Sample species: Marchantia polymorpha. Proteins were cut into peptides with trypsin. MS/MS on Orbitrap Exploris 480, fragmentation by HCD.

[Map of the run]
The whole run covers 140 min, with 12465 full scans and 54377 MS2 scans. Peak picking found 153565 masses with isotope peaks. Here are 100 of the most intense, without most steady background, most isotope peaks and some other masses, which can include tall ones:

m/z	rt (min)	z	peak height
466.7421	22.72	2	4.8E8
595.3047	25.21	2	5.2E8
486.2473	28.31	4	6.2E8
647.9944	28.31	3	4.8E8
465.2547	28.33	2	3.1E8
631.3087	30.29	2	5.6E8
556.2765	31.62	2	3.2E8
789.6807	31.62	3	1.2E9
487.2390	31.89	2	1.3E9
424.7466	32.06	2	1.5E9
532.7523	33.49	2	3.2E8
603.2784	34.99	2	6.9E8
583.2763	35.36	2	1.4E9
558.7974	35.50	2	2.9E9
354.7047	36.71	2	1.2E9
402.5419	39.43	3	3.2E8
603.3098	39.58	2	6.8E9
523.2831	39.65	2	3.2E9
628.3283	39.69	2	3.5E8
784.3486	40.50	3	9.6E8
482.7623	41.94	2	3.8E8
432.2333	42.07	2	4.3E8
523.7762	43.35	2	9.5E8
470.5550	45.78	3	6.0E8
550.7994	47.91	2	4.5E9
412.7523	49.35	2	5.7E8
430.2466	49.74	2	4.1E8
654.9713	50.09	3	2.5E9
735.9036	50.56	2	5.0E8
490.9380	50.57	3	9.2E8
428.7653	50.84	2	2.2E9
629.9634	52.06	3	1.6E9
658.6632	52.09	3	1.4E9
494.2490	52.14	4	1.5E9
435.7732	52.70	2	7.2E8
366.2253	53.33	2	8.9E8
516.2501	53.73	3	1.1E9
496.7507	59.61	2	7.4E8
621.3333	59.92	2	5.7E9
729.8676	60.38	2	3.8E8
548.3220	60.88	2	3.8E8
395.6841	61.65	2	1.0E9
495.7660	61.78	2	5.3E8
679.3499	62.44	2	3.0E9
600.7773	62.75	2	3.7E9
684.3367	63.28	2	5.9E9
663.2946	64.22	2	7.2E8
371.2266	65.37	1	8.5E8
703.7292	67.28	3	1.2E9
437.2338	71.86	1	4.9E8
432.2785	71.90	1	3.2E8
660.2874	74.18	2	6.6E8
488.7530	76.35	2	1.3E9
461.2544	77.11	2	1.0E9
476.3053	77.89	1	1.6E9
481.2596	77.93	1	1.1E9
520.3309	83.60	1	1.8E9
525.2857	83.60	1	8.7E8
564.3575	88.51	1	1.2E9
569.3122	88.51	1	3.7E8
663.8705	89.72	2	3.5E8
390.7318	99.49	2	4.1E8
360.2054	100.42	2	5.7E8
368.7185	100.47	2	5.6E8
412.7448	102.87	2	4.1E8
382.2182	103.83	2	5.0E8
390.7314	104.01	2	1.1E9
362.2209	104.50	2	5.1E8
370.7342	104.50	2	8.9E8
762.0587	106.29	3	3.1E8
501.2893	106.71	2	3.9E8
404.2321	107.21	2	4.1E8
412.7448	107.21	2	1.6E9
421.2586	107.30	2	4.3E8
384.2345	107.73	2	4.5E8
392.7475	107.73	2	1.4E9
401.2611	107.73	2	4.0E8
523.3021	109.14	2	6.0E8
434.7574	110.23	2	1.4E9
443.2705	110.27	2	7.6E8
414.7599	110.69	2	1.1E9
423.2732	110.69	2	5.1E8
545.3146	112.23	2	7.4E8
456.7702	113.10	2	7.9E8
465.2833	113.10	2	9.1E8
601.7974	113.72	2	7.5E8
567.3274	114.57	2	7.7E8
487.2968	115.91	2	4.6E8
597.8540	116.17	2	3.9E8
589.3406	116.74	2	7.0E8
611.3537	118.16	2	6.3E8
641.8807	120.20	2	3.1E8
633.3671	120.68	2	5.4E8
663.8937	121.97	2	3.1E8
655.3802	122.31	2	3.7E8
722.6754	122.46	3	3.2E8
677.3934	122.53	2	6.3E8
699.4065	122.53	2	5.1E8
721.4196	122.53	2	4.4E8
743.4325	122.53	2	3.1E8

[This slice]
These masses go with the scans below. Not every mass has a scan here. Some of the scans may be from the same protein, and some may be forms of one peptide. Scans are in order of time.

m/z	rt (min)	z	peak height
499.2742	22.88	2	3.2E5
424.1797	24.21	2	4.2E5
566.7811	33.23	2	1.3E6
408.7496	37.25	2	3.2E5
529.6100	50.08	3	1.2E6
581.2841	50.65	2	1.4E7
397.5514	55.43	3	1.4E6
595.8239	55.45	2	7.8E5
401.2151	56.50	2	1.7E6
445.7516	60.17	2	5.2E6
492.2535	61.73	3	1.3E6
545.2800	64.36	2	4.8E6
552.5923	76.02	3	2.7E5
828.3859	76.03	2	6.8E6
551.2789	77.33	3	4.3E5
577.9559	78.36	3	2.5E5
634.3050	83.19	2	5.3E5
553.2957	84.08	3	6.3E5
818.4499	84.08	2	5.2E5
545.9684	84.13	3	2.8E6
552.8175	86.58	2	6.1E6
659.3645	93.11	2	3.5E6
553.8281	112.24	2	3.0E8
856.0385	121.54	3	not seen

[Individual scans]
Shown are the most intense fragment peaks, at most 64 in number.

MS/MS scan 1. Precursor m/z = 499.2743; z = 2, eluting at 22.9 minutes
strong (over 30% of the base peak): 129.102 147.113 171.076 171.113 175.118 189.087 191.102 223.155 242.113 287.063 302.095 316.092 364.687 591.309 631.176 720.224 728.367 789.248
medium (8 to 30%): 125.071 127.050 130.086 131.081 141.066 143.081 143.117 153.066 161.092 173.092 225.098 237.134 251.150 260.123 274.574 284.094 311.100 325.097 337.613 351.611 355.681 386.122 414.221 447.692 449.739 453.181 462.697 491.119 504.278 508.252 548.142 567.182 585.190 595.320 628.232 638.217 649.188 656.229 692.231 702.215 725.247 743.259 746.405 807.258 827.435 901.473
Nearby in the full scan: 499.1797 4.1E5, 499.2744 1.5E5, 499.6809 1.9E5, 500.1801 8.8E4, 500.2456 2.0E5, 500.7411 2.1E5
Assignment: VAVHSTIDR
Certainty: firm
What each peak is: a2 (143.117), b2 (171.113), y1 (175.118), y6-18^2 (355.681), y6^2 (364.687), y7^2 (414.221), y8^2 (449.739), y4 (504.278), y5 (591.309), b6 (595.320), y6 (728.367), y7 (827.435)

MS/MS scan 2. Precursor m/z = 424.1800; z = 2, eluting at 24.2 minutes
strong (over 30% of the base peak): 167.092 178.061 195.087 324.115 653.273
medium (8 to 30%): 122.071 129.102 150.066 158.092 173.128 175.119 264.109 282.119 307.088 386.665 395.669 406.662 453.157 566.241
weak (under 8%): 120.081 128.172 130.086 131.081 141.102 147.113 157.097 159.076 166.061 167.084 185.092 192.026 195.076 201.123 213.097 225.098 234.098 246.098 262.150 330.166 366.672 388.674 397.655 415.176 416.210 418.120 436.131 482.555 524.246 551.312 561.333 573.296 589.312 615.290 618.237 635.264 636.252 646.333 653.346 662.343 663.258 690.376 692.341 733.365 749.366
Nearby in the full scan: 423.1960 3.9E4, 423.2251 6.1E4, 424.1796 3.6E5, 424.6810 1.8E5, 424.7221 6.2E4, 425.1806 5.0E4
Assignment: GHSIEC(+45.99)R
Certainty: firm
What each peak is: y1-17 (158.092), a2 (167.092), internal SI-28 (173.128), y1 (175.119), b2 (195.087), internal SI (201.123), internal HS (225.098), b3-18 (264.109), b3 (282.119), y2-17 (307.088), y2 (324.115), internal SIE (330.166), y6-18^2 (386.665), y6^2 (395.669), precursor-18^2 (415.176), y3-17 (436.131), y3 (453.157), b5 (524.246), y4 (566.241), y5-18 (635.264), y5-17 (636.252), y5 (653.273)

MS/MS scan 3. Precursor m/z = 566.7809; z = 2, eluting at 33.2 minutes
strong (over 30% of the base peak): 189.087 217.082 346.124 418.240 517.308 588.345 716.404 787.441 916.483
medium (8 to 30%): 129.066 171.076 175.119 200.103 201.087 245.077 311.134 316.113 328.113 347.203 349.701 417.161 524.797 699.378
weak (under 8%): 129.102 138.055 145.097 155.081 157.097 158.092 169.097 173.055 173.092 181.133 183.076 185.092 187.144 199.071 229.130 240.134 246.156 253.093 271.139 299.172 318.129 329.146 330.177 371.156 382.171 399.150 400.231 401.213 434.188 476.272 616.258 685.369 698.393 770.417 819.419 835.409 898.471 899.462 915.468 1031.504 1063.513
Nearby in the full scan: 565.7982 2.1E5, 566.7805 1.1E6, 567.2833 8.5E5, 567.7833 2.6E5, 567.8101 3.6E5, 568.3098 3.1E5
Assignment: TDEAQAVATAR
Certainty: firm
What each peak is: internal AT-28 (145.097), internal AT-18 (155.081), y1-17 (158.092), internal AT (173.092), y1 (175.119), internal EA-18 (183.076), a2 (189.087), b2-18 (199.071), internal AQ (200.103), internal EA (201.087), b2 (217.082), y2-17 (229.130), internal DE (245.077), y2 (246.156), internal AQA (271.139), internal QAV (299.172), internal EAQ-18 (311.134), internal DEA (316.113), a3 (318.129), b3-18 (328.113), internal EAQ (329.146), y3-17 (330.177), b3 (346.124), y3 (347.203), y7-18^2 (349.701), b4-18 (399.150), y4-18 (400.231), y4-17 (401.213), b4 (417.161), y4 (418.240), y5 (517.308), y6 (588.345), b6 (616.258), y7-18 (698.393), y7-17 (699.378), y7 (716.404), y8-17 (770.417), y8 (787.441), y9-18 (898.471), y9-17 (899.462), y9 (916.483), y10 (1031.504)

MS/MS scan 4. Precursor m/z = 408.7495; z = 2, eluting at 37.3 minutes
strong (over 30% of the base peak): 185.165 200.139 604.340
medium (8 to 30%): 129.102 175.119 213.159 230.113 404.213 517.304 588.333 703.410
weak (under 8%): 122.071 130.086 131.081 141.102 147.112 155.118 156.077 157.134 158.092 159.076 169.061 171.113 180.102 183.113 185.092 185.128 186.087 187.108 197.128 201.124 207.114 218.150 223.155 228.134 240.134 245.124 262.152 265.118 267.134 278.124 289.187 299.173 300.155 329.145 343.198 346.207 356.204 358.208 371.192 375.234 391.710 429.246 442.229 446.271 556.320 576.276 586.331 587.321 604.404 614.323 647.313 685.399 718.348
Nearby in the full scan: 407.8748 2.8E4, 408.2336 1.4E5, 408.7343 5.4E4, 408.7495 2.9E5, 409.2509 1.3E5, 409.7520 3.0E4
Assignment: IVSAALSR
Certainty: firm
What each peak is: internal SA-28 (131.081), internal AL-28 (157.134), y1-17 (158.092), internal SA (159.076), y1 (175.119), internal LS-18 (183.113), internal AL (185.128), a2 (185.165), internal VS (187.108), internal LS (201.124), b2 (213.159), internal SAA (230.113), y2-17 (245.124), y2 (262.152), internal SAAL (343.198), y3-17 (358.208), y3 (375.234), y4-17 (429.246), y4 (446.271), y5 (517.304), y6-18 (586.331), y6 (604.340), y7-18 (685.399), y7 (703.410)

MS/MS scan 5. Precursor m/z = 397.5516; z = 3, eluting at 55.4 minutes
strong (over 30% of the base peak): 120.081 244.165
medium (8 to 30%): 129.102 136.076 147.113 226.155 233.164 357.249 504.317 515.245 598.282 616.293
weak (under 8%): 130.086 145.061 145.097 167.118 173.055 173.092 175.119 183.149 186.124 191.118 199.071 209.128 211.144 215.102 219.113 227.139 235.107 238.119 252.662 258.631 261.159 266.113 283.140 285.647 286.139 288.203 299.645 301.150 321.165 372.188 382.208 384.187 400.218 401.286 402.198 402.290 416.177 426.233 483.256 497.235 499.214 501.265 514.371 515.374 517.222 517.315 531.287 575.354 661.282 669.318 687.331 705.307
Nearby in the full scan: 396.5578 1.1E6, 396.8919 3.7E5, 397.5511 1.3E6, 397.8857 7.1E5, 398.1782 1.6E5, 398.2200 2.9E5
Assignment: DGKVDTAFIPK
Certainty: firm
What each peak is: immonium F (120.081), y1-18 (129.102), y1-17 (130.086), a2 (145.061), internal TA-28 (145.097), y1 (147.113), b2 (173.055), internal TA (173.092), internal IP-28 (183.149), internal GK (186.124), internal AF-28 (191.118), internal IP (211.144), internal VD (215.102), internal AF (219.113), y2-18 (226.155), y2-17 (227.139), internal FI-28 (233.164), y2 (244.165), y4^2 (252.662), internal FI (261.159), b3-18 (283.140), b6-18^2 (299.645), b3 (301.150), y3 (357.249), b4-18 (382.208), b4 (400.218), b5-18 (497.235), y4 (504.317), b5 (515.245), y5 (575.354), b6-18 (598.282), b6 (616.293), b7-18 (669.318), b7 (687.331)

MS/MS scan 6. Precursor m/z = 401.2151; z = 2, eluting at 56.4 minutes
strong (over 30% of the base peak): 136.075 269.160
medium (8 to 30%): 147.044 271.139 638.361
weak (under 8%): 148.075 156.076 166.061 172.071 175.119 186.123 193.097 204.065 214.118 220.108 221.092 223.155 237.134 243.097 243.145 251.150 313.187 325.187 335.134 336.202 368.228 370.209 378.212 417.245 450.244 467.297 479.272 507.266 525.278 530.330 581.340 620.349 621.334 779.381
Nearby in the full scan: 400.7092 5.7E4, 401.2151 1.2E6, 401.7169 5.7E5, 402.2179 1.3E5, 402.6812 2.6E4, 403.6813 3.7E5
Assignment: YGNVVHL
Certainty: firm
What each peak is: immonium Y (136.075), internal GN (172.071), internal NV-28 (186.123), a2 (193.097), internal NV (214.118), b2 (221.092), internal VH (237.134), y2-18 (251.150), y2 (269.160), internal GNV (271.139), internal NVV (313.187), b3 (335.134), internal VVH (336.202), y3 (368.228), internal GNVV (370.209), internal NVVH (450.244), y4 (467.297), y5 (581.340), y6-17 (621.334), y6 (638.361)

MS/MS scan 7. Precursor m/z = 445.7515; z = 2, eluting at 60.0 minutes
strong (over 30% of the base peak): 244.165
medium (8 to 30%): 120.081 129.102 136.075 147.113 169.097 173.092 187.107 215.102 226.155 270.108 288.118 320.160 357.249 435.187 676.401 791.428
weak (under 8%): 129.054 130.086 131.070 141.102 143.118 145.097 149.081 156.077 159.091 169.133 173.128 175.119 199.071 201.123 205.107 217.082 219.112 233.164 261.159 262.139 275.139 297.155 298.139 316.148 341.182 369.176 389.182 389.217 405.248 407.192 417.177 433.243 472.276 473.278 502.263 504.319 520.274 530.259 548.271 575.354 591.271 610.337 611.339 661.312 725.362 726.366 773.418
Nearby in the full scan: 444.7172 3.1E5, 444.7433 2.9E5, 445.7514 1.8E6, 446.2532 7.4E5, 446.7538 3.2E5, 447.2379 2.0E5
Compared with scan 5, this peptide measures about 300.14 Da lighter. Recurring here: that scan's y1, y2, y3, y4 and y5. Shifted by that mass: scan 5's b5 to 215.102 (b2 here), b6 to 316.148 (b3 here).
Assignment: VDTAFIPK
Certainty: firm
What each peak is: immonium F (120.081), y1-18 (129.102), y1-17 (130.086), internal TA-28 (145.097), y1 (147.113), internal TA (173.092), a2 (187.107), internal DT-18 (199.071), b2 (215.102), internal DT (217.082), internal AF (219.112), y2-18 (226.155), internal FI-28 (233.164), y2 (244.165), internal FI (261.159), internal DTA-18 (270.108), internal DTA (288.118), b3-18 (298.139), b3 (316.148), internal TAF (320.160), y3 (357.249), b4-18 (369.176), internal TAFI (433.243), internal DTAF (435.187), y4 (504.319), y5 (575.354), y6 (676.401), y7-18 (773.418), y7 (791.428)

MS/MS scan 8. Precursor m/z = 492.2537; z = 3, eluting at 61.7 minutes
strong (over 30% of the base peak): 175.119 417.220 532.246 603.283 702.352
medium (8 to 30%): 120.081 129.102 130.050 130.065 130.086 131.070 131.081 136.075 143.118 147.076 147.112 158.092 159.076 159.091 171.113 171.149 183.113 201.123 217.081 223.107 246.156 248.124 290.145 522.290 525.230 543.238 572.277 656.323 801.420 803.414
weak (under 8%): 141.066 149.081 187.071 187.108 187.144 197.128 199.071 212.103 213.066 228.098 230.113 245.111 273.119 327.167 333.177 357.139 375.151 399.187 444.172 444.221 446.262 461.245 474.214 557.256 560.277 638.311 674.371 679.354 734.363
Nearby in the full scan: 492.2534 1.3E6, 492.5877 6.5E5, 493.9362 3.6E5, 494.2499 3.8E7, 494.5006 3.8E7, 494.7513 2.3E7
Assignment: unknown

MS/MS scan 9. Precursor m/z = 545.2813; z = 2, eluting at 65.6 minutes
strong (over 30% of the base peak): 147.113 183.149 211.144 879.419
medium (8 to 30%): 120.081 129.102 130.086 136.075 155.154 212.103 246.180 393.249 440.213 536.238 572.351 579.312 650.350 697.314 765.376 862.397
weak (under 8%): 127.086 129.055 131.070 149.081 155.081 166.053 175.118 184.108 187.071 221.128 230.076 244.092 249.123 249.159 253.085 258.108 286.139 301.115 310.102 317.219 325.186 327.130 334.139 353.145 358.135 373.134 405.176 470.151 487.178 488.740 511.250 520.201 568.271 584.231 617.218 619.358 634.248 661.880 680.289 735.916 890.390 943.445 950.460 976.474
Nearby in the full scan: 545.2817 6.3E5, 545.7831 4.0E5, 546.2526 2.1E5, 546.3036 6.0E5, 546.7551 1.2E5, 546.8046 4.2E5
Assignment: (+26.02)-LANDAGEFVK
Certainty: fair
What each peak is: immonium F (120.081), y1-18 (129.102), y1-17 (130.086), y1 (147.113), a2 (183.149), internal DA (187.071), b2 (211.144), internal ND (230.076), internal DAG (244.092), y2 (246.180), internal AGE (258.108), internal AND (301.115), b3 (325.186), internal GEF (334.139), internal NDAG (358.135), internal DAGE (373.134), y3 (393.249), internal AGEF (405.176), b4 (440.213), b5 (511.250), b6 (568.271), y5 (579.312), y6 (650.350), b7-17 (680.289), b7 (697.314), y7 (765.376), y8-17 (862.397), y8 (879.419), b9 (943.445), y9 (950.460)

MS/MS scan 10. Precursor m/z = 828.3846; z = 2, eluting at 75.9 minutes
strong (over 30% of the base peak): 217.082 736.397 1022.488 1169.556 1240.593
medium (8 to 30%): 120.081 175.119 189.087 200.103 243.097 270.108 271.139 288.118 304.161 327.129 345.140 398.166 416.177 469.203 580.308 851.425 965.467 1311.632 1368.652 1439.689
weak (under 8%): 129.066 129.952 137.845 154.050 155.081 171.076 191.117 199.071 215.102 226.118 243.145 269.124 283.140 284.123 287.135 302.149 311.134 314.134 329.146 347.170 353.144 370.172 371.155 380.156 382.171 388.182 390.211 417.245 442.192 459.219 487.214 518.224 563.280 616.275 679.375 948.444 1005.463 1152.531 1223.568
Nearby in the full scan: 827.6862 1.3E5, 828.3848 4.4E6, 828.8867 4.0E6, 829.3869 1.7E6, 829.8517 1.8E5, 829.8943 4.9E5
Assignment: SEAGAAFGNDGVYLER
Certainty: firm
What each peak is: immonium F (120.081), internal AG (129.066), y1 (175.119), a2 (189.087), b2-18 (199.071), internal AGA (200.103), b2 (217.082), b3-18 (270.108), internal AGAA (271.139), y2-17 (287.135), b3 (288.118), y2 (304.161), b4-18 (327.129), internal EAGA (329.146), b4 (345.140), internal GAAF (347.170), a5 (388.182), b5-18 (398.166), b5 (416.177), y3 (417.245), a6 (459.219), b6-18 (469.203), b6 (487.214), y4-17 (563.280), y4 (580.308), b7-18 (616.275), y5 (679.375), y6 (736.397), y7 (851.425), y8-17 (948.444), y8 (965.467), y9-17 (1005.463), y9 (1022.488), y10-17 (1152.531), y10 (1169.556), y11-17 (1223.568), y11 (1240.593), y12 (1311.632), y13 (1368.652), y14 (1439.689)

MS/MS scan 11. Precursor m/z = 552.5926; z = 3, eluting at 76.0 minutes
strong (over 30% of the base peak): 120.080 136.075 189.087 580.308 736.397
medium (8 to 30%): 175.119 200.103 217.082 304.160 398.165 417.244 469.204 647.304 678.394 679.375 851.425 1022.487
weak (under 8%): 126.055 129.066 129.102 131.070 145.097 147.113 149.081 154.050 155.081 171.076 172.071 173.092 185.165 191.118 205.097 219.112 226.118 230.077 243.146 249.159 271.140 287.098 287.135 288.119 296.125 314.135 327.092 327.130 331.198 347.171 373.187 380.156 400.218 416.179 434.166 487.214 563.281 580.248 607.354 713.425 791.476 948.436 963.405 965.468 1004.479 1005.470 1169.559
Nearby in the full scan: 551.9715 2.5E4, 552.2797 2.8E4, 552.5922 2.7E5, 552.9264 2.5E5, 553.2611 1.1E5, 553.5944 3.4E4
The same neutral mass as scan 10, in a different charge state and at about the same time. Recurring here: that scan's y3, y4, y5, y6, y7, y8, y9 and y10.
Assignment: SEAGAAFGNDGVYLER
Certainty: firm
What each peak is: immonium F (120.080), internal AG (129.066), immonium Y (136.075), internal GN (172.071), y1 (175.119), a2 (189.087), internal AF-28 (191.118), internal AGA (200.103), internal FG (205.097), b2 (217.082), internal AF (219.112), internal ND (230.077), internal AGAA (271.140), internal GND (287.098), y2-17 (287.135), b3 (288.119), y2 (304.160), b4-18 (327.130), internal GAAF (347.171), b5-18 (398.165), y3-17 (400.218), b5 (416.179), y3 (417.244), internal FGND (434.166), b6-18 (469.204), b6 (487.214), y4-17 (563.281), y4 (580.308), y5 (679.375), y6 (736.397), y7 (851.425), y8-17 (948.436), y8 (965.468), y9-18 (1004.479), y9-17 (1005.470), y9 (1022.487), y10 (1169.559)
Further peaks fit a co-eluting peptide: DPTLAVVAYR (2+), giving b3 (314.135), y5 (607.354), y6 (678.394), y7 (791.476)

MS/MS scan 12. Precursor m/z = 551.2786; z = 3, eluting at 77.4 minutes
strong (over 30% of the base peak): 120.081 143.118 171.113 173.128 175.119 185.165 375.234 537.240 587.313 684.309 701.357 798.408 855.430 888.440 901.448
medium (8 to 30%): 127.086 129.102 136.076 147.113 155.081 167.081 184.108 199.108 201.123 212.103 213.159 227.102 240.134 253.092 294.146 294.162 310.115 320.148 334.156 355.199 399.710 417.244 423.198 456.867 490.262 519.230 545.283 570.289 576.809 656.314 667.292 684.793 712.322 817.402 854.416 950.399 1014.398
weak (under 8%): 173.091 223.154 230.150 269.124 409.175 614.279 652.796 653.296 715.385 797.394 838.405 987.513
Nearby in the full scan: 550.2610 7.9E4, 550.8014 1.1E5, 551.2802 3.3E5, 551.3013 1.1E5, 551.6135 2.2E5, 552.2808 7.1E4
Assignment: DHGLNFIGPNPDSIR
Certainty: firm
What each peak is: immonium F (120.081), internal GP-28 (127.086), internal GL-28 (143.118), internal GP (155.081), internal GL (171.113), internal SI-28 (173.128), y1 (175.119), internal SI (201.123), b4^2 (212.103), b2 (253.092), b5^2 (269.124), y5^2 (294.162), b3 (310.115), y3 (375.234), y7^2 (399.710), b4 (423.198), y4 (490.262), b5-18 (519.230), b5 (537.240), y5-17 (570.289), y5 (587.313), a6 (656.314), b6 (684.309), y6 (701.357), b7 (797.394), y7 (798.408), y8-17 (838.405), b8 (854.416), y8 (855.430)

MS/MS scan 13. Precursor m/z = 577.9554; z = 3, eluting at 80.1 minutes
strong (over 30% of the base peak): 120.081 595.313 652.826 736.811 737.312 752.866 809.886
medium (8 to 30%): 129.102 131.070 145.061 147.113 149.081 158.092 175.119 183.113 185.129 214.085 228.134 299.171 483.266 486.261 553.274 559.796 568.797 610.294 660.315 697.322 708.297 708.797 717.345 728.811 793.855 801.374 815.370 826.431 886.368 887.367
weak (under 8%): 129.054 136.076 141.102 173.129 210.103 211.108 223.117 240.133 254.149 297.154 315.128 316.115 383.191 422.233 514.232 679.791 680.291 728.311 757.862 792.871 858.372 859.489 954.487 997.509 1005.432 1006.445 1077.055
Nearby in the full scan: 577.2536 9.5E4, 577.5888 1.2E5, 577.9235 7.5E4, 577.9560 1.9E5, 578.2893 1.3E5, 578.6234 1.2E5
Assignment: INAEDAFQGFRPGPGR
Certainty: firm
What each peak is: immonium F (120.081), y1-17 (158.092), y1 (175.119), b2-17 (211.108), b2 (228.134), b3 (299.171), internal NAE (315.128), internal AED (316.115), y8^2 (422.233), y5 (483.266), y9^2 (486.261), y10^2 (559.796), y11^2 (595.313), y12^2 (652.826), y13^2 (717.345), y14^2 (752.866), y15-17^2 (801.374), y15^2 (809.886), y8-17 (826.431), y9-17 (954.487)

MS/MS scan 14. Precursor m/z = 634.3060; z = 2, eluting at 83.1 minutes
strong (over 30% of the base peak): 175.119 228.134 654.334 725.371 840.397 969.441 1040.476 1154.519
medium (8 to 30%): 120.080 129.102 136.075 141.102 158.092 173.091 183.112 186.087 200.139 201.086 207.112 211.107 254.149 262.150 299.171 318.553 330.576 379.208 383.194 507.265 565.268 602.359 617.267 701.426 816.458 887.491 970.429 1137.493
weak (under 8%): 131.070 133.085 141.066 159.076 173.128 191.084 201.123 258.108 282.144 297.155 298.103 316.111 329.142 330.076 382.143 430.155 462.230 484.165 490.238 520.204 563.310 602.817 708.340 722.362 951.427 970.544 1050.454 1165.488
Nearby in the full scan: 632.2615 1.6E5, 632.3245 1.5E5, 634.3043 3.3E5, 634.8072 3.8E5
Relative to scan 13, the neutral mass is about 464.25 Da lighter. The peaks in common include that scan's b2, b3 and y1.
Assignment: INAEDAFQGFR
Certainty: firm
What each peak is: immonium F (120.080), y1-17 (158.092), internal AE-28 (173.091), y1 (175.119), internal NA (186.087), a2 (200.139), internal AE (201.086), b2-17 (211.107), b2 (228.134), b3-17 (282.144), internal AED-18 (298.103), b3 (299.171), internal AED (316.111), y3 (379.208), internal NAED (430.155), y4-17 (490.238), y4 (507.265), y5 (654.334), y6-17 (708.340), y6 (725.371), y7 (840.397), y8-18 (951.427), y8 (969.441), y9 (1040.476), y10-17 (1137.493), y10 (1154.519)

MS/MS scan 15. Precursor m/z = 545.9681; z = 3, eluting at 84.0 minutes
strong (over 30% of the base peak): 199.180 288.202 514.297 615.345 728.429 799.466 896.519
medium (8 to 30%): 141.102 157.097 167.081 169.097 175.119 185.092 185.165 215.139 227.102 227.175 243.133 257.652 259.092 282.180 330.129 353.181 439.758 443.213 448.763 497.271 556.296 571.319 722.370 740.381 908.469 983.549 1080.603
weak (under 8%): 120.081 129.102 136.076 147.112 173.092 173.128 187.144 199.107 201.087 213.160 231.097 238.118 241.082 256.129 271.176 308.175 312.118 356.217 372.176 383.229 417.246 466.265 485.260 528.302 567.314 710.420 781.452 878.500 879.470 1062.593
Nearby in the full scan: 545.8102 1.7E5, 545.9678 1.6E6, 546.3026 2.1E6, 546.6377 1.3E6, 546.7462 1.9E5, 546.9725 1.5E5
Assignment: LLEEAPSPALTPELR
Certainty: firm
What each peak is: internal AP-28 (141.102), internal PS-28 (157.097), internal PS-18 (167.081), internal AP (169.097), internal EA-28 (173.092), y1 (175.119), internal PS (185.092), internal LT-28 (187.144), internal TP (199.107), a2 (199.180), internal EA (201.087), internal LT (215.139), internal PE (227.102), b2 (227.175), internal EE-28 (231.097), internal APS-18 (238.118), internal EE-18 (241.082), internal LE (243.133), internal APS (256.129), y4^2 (257.652), internal EE (259.092), y2-17 (271.176), internal PAL (282.180), y2 (288.202), y5^2 (308.175), internal EEA-18 (312.118), internal EEA (330.129), internal APSP (353.181), b3 (356.217), internal LEE (372.176), internal PALT (383.229), y3 (417.246), y8-18^2 (439.758), internal LEEA (443.213), y8^2 (448.763), internal PSPAL (466.265), b4 (485.260), y4-17 (497.271), y4 (514.297), a5 (528.302), b5 (556.296), y11-18^2 (567.314), y5 (615.345), y6-18 (710.420), b7-18 (722.370), y6 (728.429), b7 (740.381), y7-18 (781.452), y7 (799.466), y8-18 (878.500), y8 (896.519), b9 (908.469), y9 (983.549), y10-18 (1062.593), y10 (1080.603)

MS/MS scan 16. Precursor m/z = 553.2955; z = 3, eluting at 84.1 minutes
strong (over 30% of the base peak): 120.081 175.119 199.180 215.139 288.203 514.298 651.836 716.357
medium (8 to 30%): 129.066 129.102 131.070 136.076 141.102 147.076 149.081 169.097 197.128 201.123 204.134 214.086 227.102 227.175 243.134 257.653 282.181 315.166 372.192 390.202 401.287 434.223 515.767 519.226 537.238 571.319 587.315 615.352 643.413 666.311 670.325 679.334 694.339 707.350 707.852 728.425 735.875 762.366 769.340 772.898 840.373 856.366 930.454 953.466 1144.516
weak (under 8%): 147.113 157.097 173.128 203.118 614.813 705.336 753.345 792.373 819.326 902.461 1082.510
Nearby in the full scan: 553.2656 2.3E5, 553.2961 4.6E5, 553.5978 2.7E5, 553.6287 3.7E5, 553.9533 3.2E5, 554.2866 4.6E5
Compared with scan 15, this peptide measures about 21.98 Da heavier. The peaks in common include that scan's b2, y1, y2, y4, y4^2 and y6. Moved by the same mass: scan 15's b7 to 762.366, b9 to 930.454.
Assignment: LLEEAPSPALTPELR plus a sodium ion in place of a proton (+21.982 Da), site not determined
Certainty: good
What each peak is: y1 (175.119), a2 (199.180), b2 (227.175), y4^2 (257.653), internal PAL (282.181), y2 (288.203), y4 (514.298), y12^2 (651.836), y13-18^2 (707.350), y13-18^2 isotope (707.852), y13^2 (716.357), y6 (728.425), b7 (762.366), y14^2 (772.898), a9 (902.461), b9 (930.454)

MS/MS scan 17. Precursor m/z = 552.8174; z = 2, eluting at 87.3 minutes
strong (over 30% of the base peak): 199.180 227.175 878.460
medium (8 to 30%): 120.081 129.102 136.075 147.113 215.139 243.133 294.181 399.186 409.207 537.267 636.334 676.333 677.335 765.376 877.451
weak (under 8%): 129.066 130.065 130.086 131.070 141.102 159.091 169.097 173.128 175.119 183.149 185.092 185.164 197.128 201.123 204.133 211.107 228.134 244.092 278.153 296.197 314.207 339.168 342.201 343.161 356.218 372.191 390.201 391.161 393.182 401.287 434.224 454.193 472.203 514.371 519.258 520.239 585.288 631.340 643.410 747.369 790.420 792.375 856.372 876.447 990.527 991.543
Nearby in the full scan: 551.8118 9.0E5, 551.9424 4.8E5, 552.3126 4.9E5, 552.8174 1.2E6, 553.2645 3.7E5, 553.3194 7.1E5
Assignment: LILEVQDFK
Certainty: firm
What each peak is: immonium F (120.081), y1-18 (129.102), y1-17 (130.086), y1 (147.113), a2 (199.180), internal LE-28 (215.139), b2 (227.175), internal VQ (228.134), internal LE (243.133), internal QD (244.092), y2 (294.181), internal LEV (342.201), internal VQD (343.161), internal ILE (356.218), internal QDF (391.161), y3 (409.207), internal EVQD (472.203), y4-18 (519.258), y4-17 (520.239), y4 (537.267), y5 (636.334), y6-18 (747.369), y6 (765.376), y7 (878.460), y8 (991.543)

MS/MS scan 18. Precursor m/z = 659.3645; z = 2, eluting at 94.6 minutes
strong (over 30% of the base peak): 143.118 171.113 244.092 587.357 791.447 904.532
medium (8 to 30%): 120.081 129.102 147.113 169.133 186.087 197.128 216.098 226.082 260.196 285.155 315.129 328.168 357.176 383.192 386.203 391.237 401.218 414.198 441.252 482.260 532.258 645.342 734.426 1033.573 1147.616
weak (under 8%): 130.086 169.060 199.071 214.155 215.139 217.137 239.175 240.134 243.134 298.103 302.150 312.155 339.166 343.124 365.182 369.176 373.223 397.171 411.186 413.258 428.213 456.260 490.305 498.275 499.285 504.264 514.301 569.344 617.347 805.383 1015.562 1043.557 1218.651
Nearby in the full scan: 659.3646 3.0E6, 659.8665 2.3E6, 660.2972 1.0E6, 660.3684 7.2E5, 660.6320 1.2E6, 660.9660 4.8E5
Assignment: VANEIGFPVMIK
Certainty: firm
What each peak is: immonium F (120.081), y1-18 (129.102), y1-17 (130.086), a2 (143.118), y1 (147.113), internal PV-28 (169.133), b2 (171.113), internal AN (186.087), internal PV (197.128), internal EI-28 (215.139), internal NE-28 (216.098), internal NE-18 (226.082), internal EI (243.134), internal NE (244.092), y2 (260.196), b3 (285.155), internal GFP (302.150), internal ANE (315.129), internal PVM (328.168), internal NEI-18 (339.166), internal NEI (357.176), y3-18 (373.223), a4 (386.203), y3 (391.237), b4-17 (397.171), internal GFPV (401.218), b4 (414.198), internal ANEI (428.213), internal PVMI (441.252), y4 (490.305), y5 (587.357), y6 (734.426), y7 (791.447), y8 (904.532), y9-18 (1015.562), y9 (1033.573), y10 (1147.616), y11 (1218.651)

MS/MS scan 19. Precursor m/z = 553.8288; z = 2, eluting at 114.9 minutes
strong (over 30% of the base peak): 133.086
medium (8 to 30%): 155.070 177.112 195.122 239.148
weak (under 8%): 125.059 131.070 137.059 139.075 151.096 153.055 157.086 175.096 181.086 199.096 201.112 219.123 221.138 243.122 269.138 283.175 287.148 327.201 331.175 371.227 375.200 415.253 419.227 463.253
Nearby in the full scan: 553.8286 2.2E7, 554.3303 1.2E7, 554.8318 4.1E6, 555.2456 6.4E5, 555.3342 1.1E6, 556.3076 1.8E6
Assignment: no peptide assigned

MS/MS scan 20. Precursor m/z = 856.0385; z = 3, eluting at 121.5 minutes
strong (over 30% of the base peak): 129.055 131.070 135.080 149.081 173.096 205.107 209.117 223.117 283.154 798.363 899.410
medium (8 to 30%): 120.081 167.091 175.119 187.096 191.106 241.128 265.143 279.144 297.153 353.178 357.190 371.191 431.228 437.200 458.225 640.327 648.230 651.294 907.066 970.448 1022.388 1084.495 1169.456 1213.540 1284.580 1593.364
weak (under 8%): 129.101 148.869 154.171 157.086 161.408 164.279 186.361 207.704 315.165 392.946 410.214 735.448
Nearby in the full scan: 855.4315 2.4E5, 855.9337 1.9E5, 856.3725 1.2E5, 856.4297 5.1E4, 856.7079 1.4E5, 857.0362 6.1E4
Assignment: C(+45.99)TM(+15.99)LHPGYGFLAENATFVDIC(+45.99)R
Certainty: firm
What each peak is: immonium F (120.081), y1 (175.119), y3 (437.200), b5 (648.230), y5 (651.294), y6 (798.363), y7 (899.410), y8 (970.448), b9 (1022.388), y9 (1084.495), b10 (1169.456), y10 (1213.540), y11 (1284.580)

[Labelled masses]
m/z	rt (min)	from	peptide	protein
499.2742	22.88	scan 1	VAVHSTIDR	Biotin carboxylase (A0A176W9Z8)
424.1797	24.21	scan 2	GHSIEC(+45.99)R	Biotin carboxylase (A0A176W9Z8)
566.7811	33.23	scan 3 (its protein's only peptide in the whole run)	TDEAQAVATAR	UBC core domain-containing protein (A0A176WHM0) (rests on one peptide)
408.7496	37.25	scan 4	IVSAALSR	Biotin carboxylase (A0A176W9Z8)
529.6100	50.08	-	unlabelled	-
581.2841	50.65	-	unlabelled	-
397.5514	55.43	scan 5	DGKVDTAFIPK	Biotin carboxylase (A0A176W9Z8)
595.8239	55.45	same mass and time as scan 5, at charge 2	DGKVDTAFIPK	Biotin carboxylase (A0A176W9Z8)
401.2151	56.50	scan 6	YGNVVHL	Biotin carboxylase (A0A176W9Z8)
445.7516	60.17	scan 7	VDTAFIPK	Biotin carboxylase (A0A176W9Z8)
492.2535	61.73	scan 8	unlabelled	-
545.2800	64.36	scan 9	(+26.02)-LANDAGEFVK (uncertain)	Biotin carboxylase (A0A176W9Z8), if the peptide is right
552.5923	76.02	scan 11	SEAGAAFGNDGVYLER	Biotin carboxylase (A0A176W9Z8)
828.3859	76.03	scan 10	SEAGAAFGNDGVYLER	Biotin carboxylase (A0A176W9Z8)
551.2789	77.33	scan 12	DHGLNFIGPNPDSIR	Biotin carboxylase (A0A176W9Z8)
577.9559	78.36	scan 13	INAEDAFQGFRPGPGR	Biotin carboxylase (A0A176W9Z8)
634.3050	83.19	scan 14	INAEDAFQGFR	Biotin carboxylase (A0A176W9Z8)
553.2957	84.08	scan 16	LLEEAPSPALTPELR, carrying a sodium ion in place of a proton (+21.982 Da) at an undetermined site	Biotin carboxylase (A0A176W9Z8)
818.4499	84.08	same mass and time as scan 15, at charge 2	LLEEAPSPALTPELR	Biotin carboxylase (A0A176W9Z8)
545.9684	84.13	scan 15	LLEEAPSPALTPELR	Biotin carboxylase (A0A176W9Z8)
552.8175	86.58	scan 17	LILEVQDFK	Biotin carboxylase (A0A176W9Z8)
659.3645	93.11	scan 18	VANEIGFPVMIK	Biotin carboxylase (A0A176W9Z8)
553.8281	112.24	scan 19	likely an ethoxylated polymer, one of a series with steps of C2H4O	-
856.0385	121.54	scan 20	C(+45.99)TM(+15.99)LHPGYGFLAENATFVDIC(+45.99)R	Biotin carboxylase (A0A176W9Z8)

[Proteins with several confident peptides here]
- Scans 1, 2, 4, 5, 6, 7, 10, 11, 12, 13, 14, 15, 16, 17, 18 and 20: 14 peptides of Biotin carboxylase (AXG93_669s1170, A0A176W9Z8). These scans cover residues 126-134, 163-170, 172-208, 244-255, 283-298, 315-321, 335-349, 430-452 and 522-541 of its 567 residues. Scan 9 may belong here too.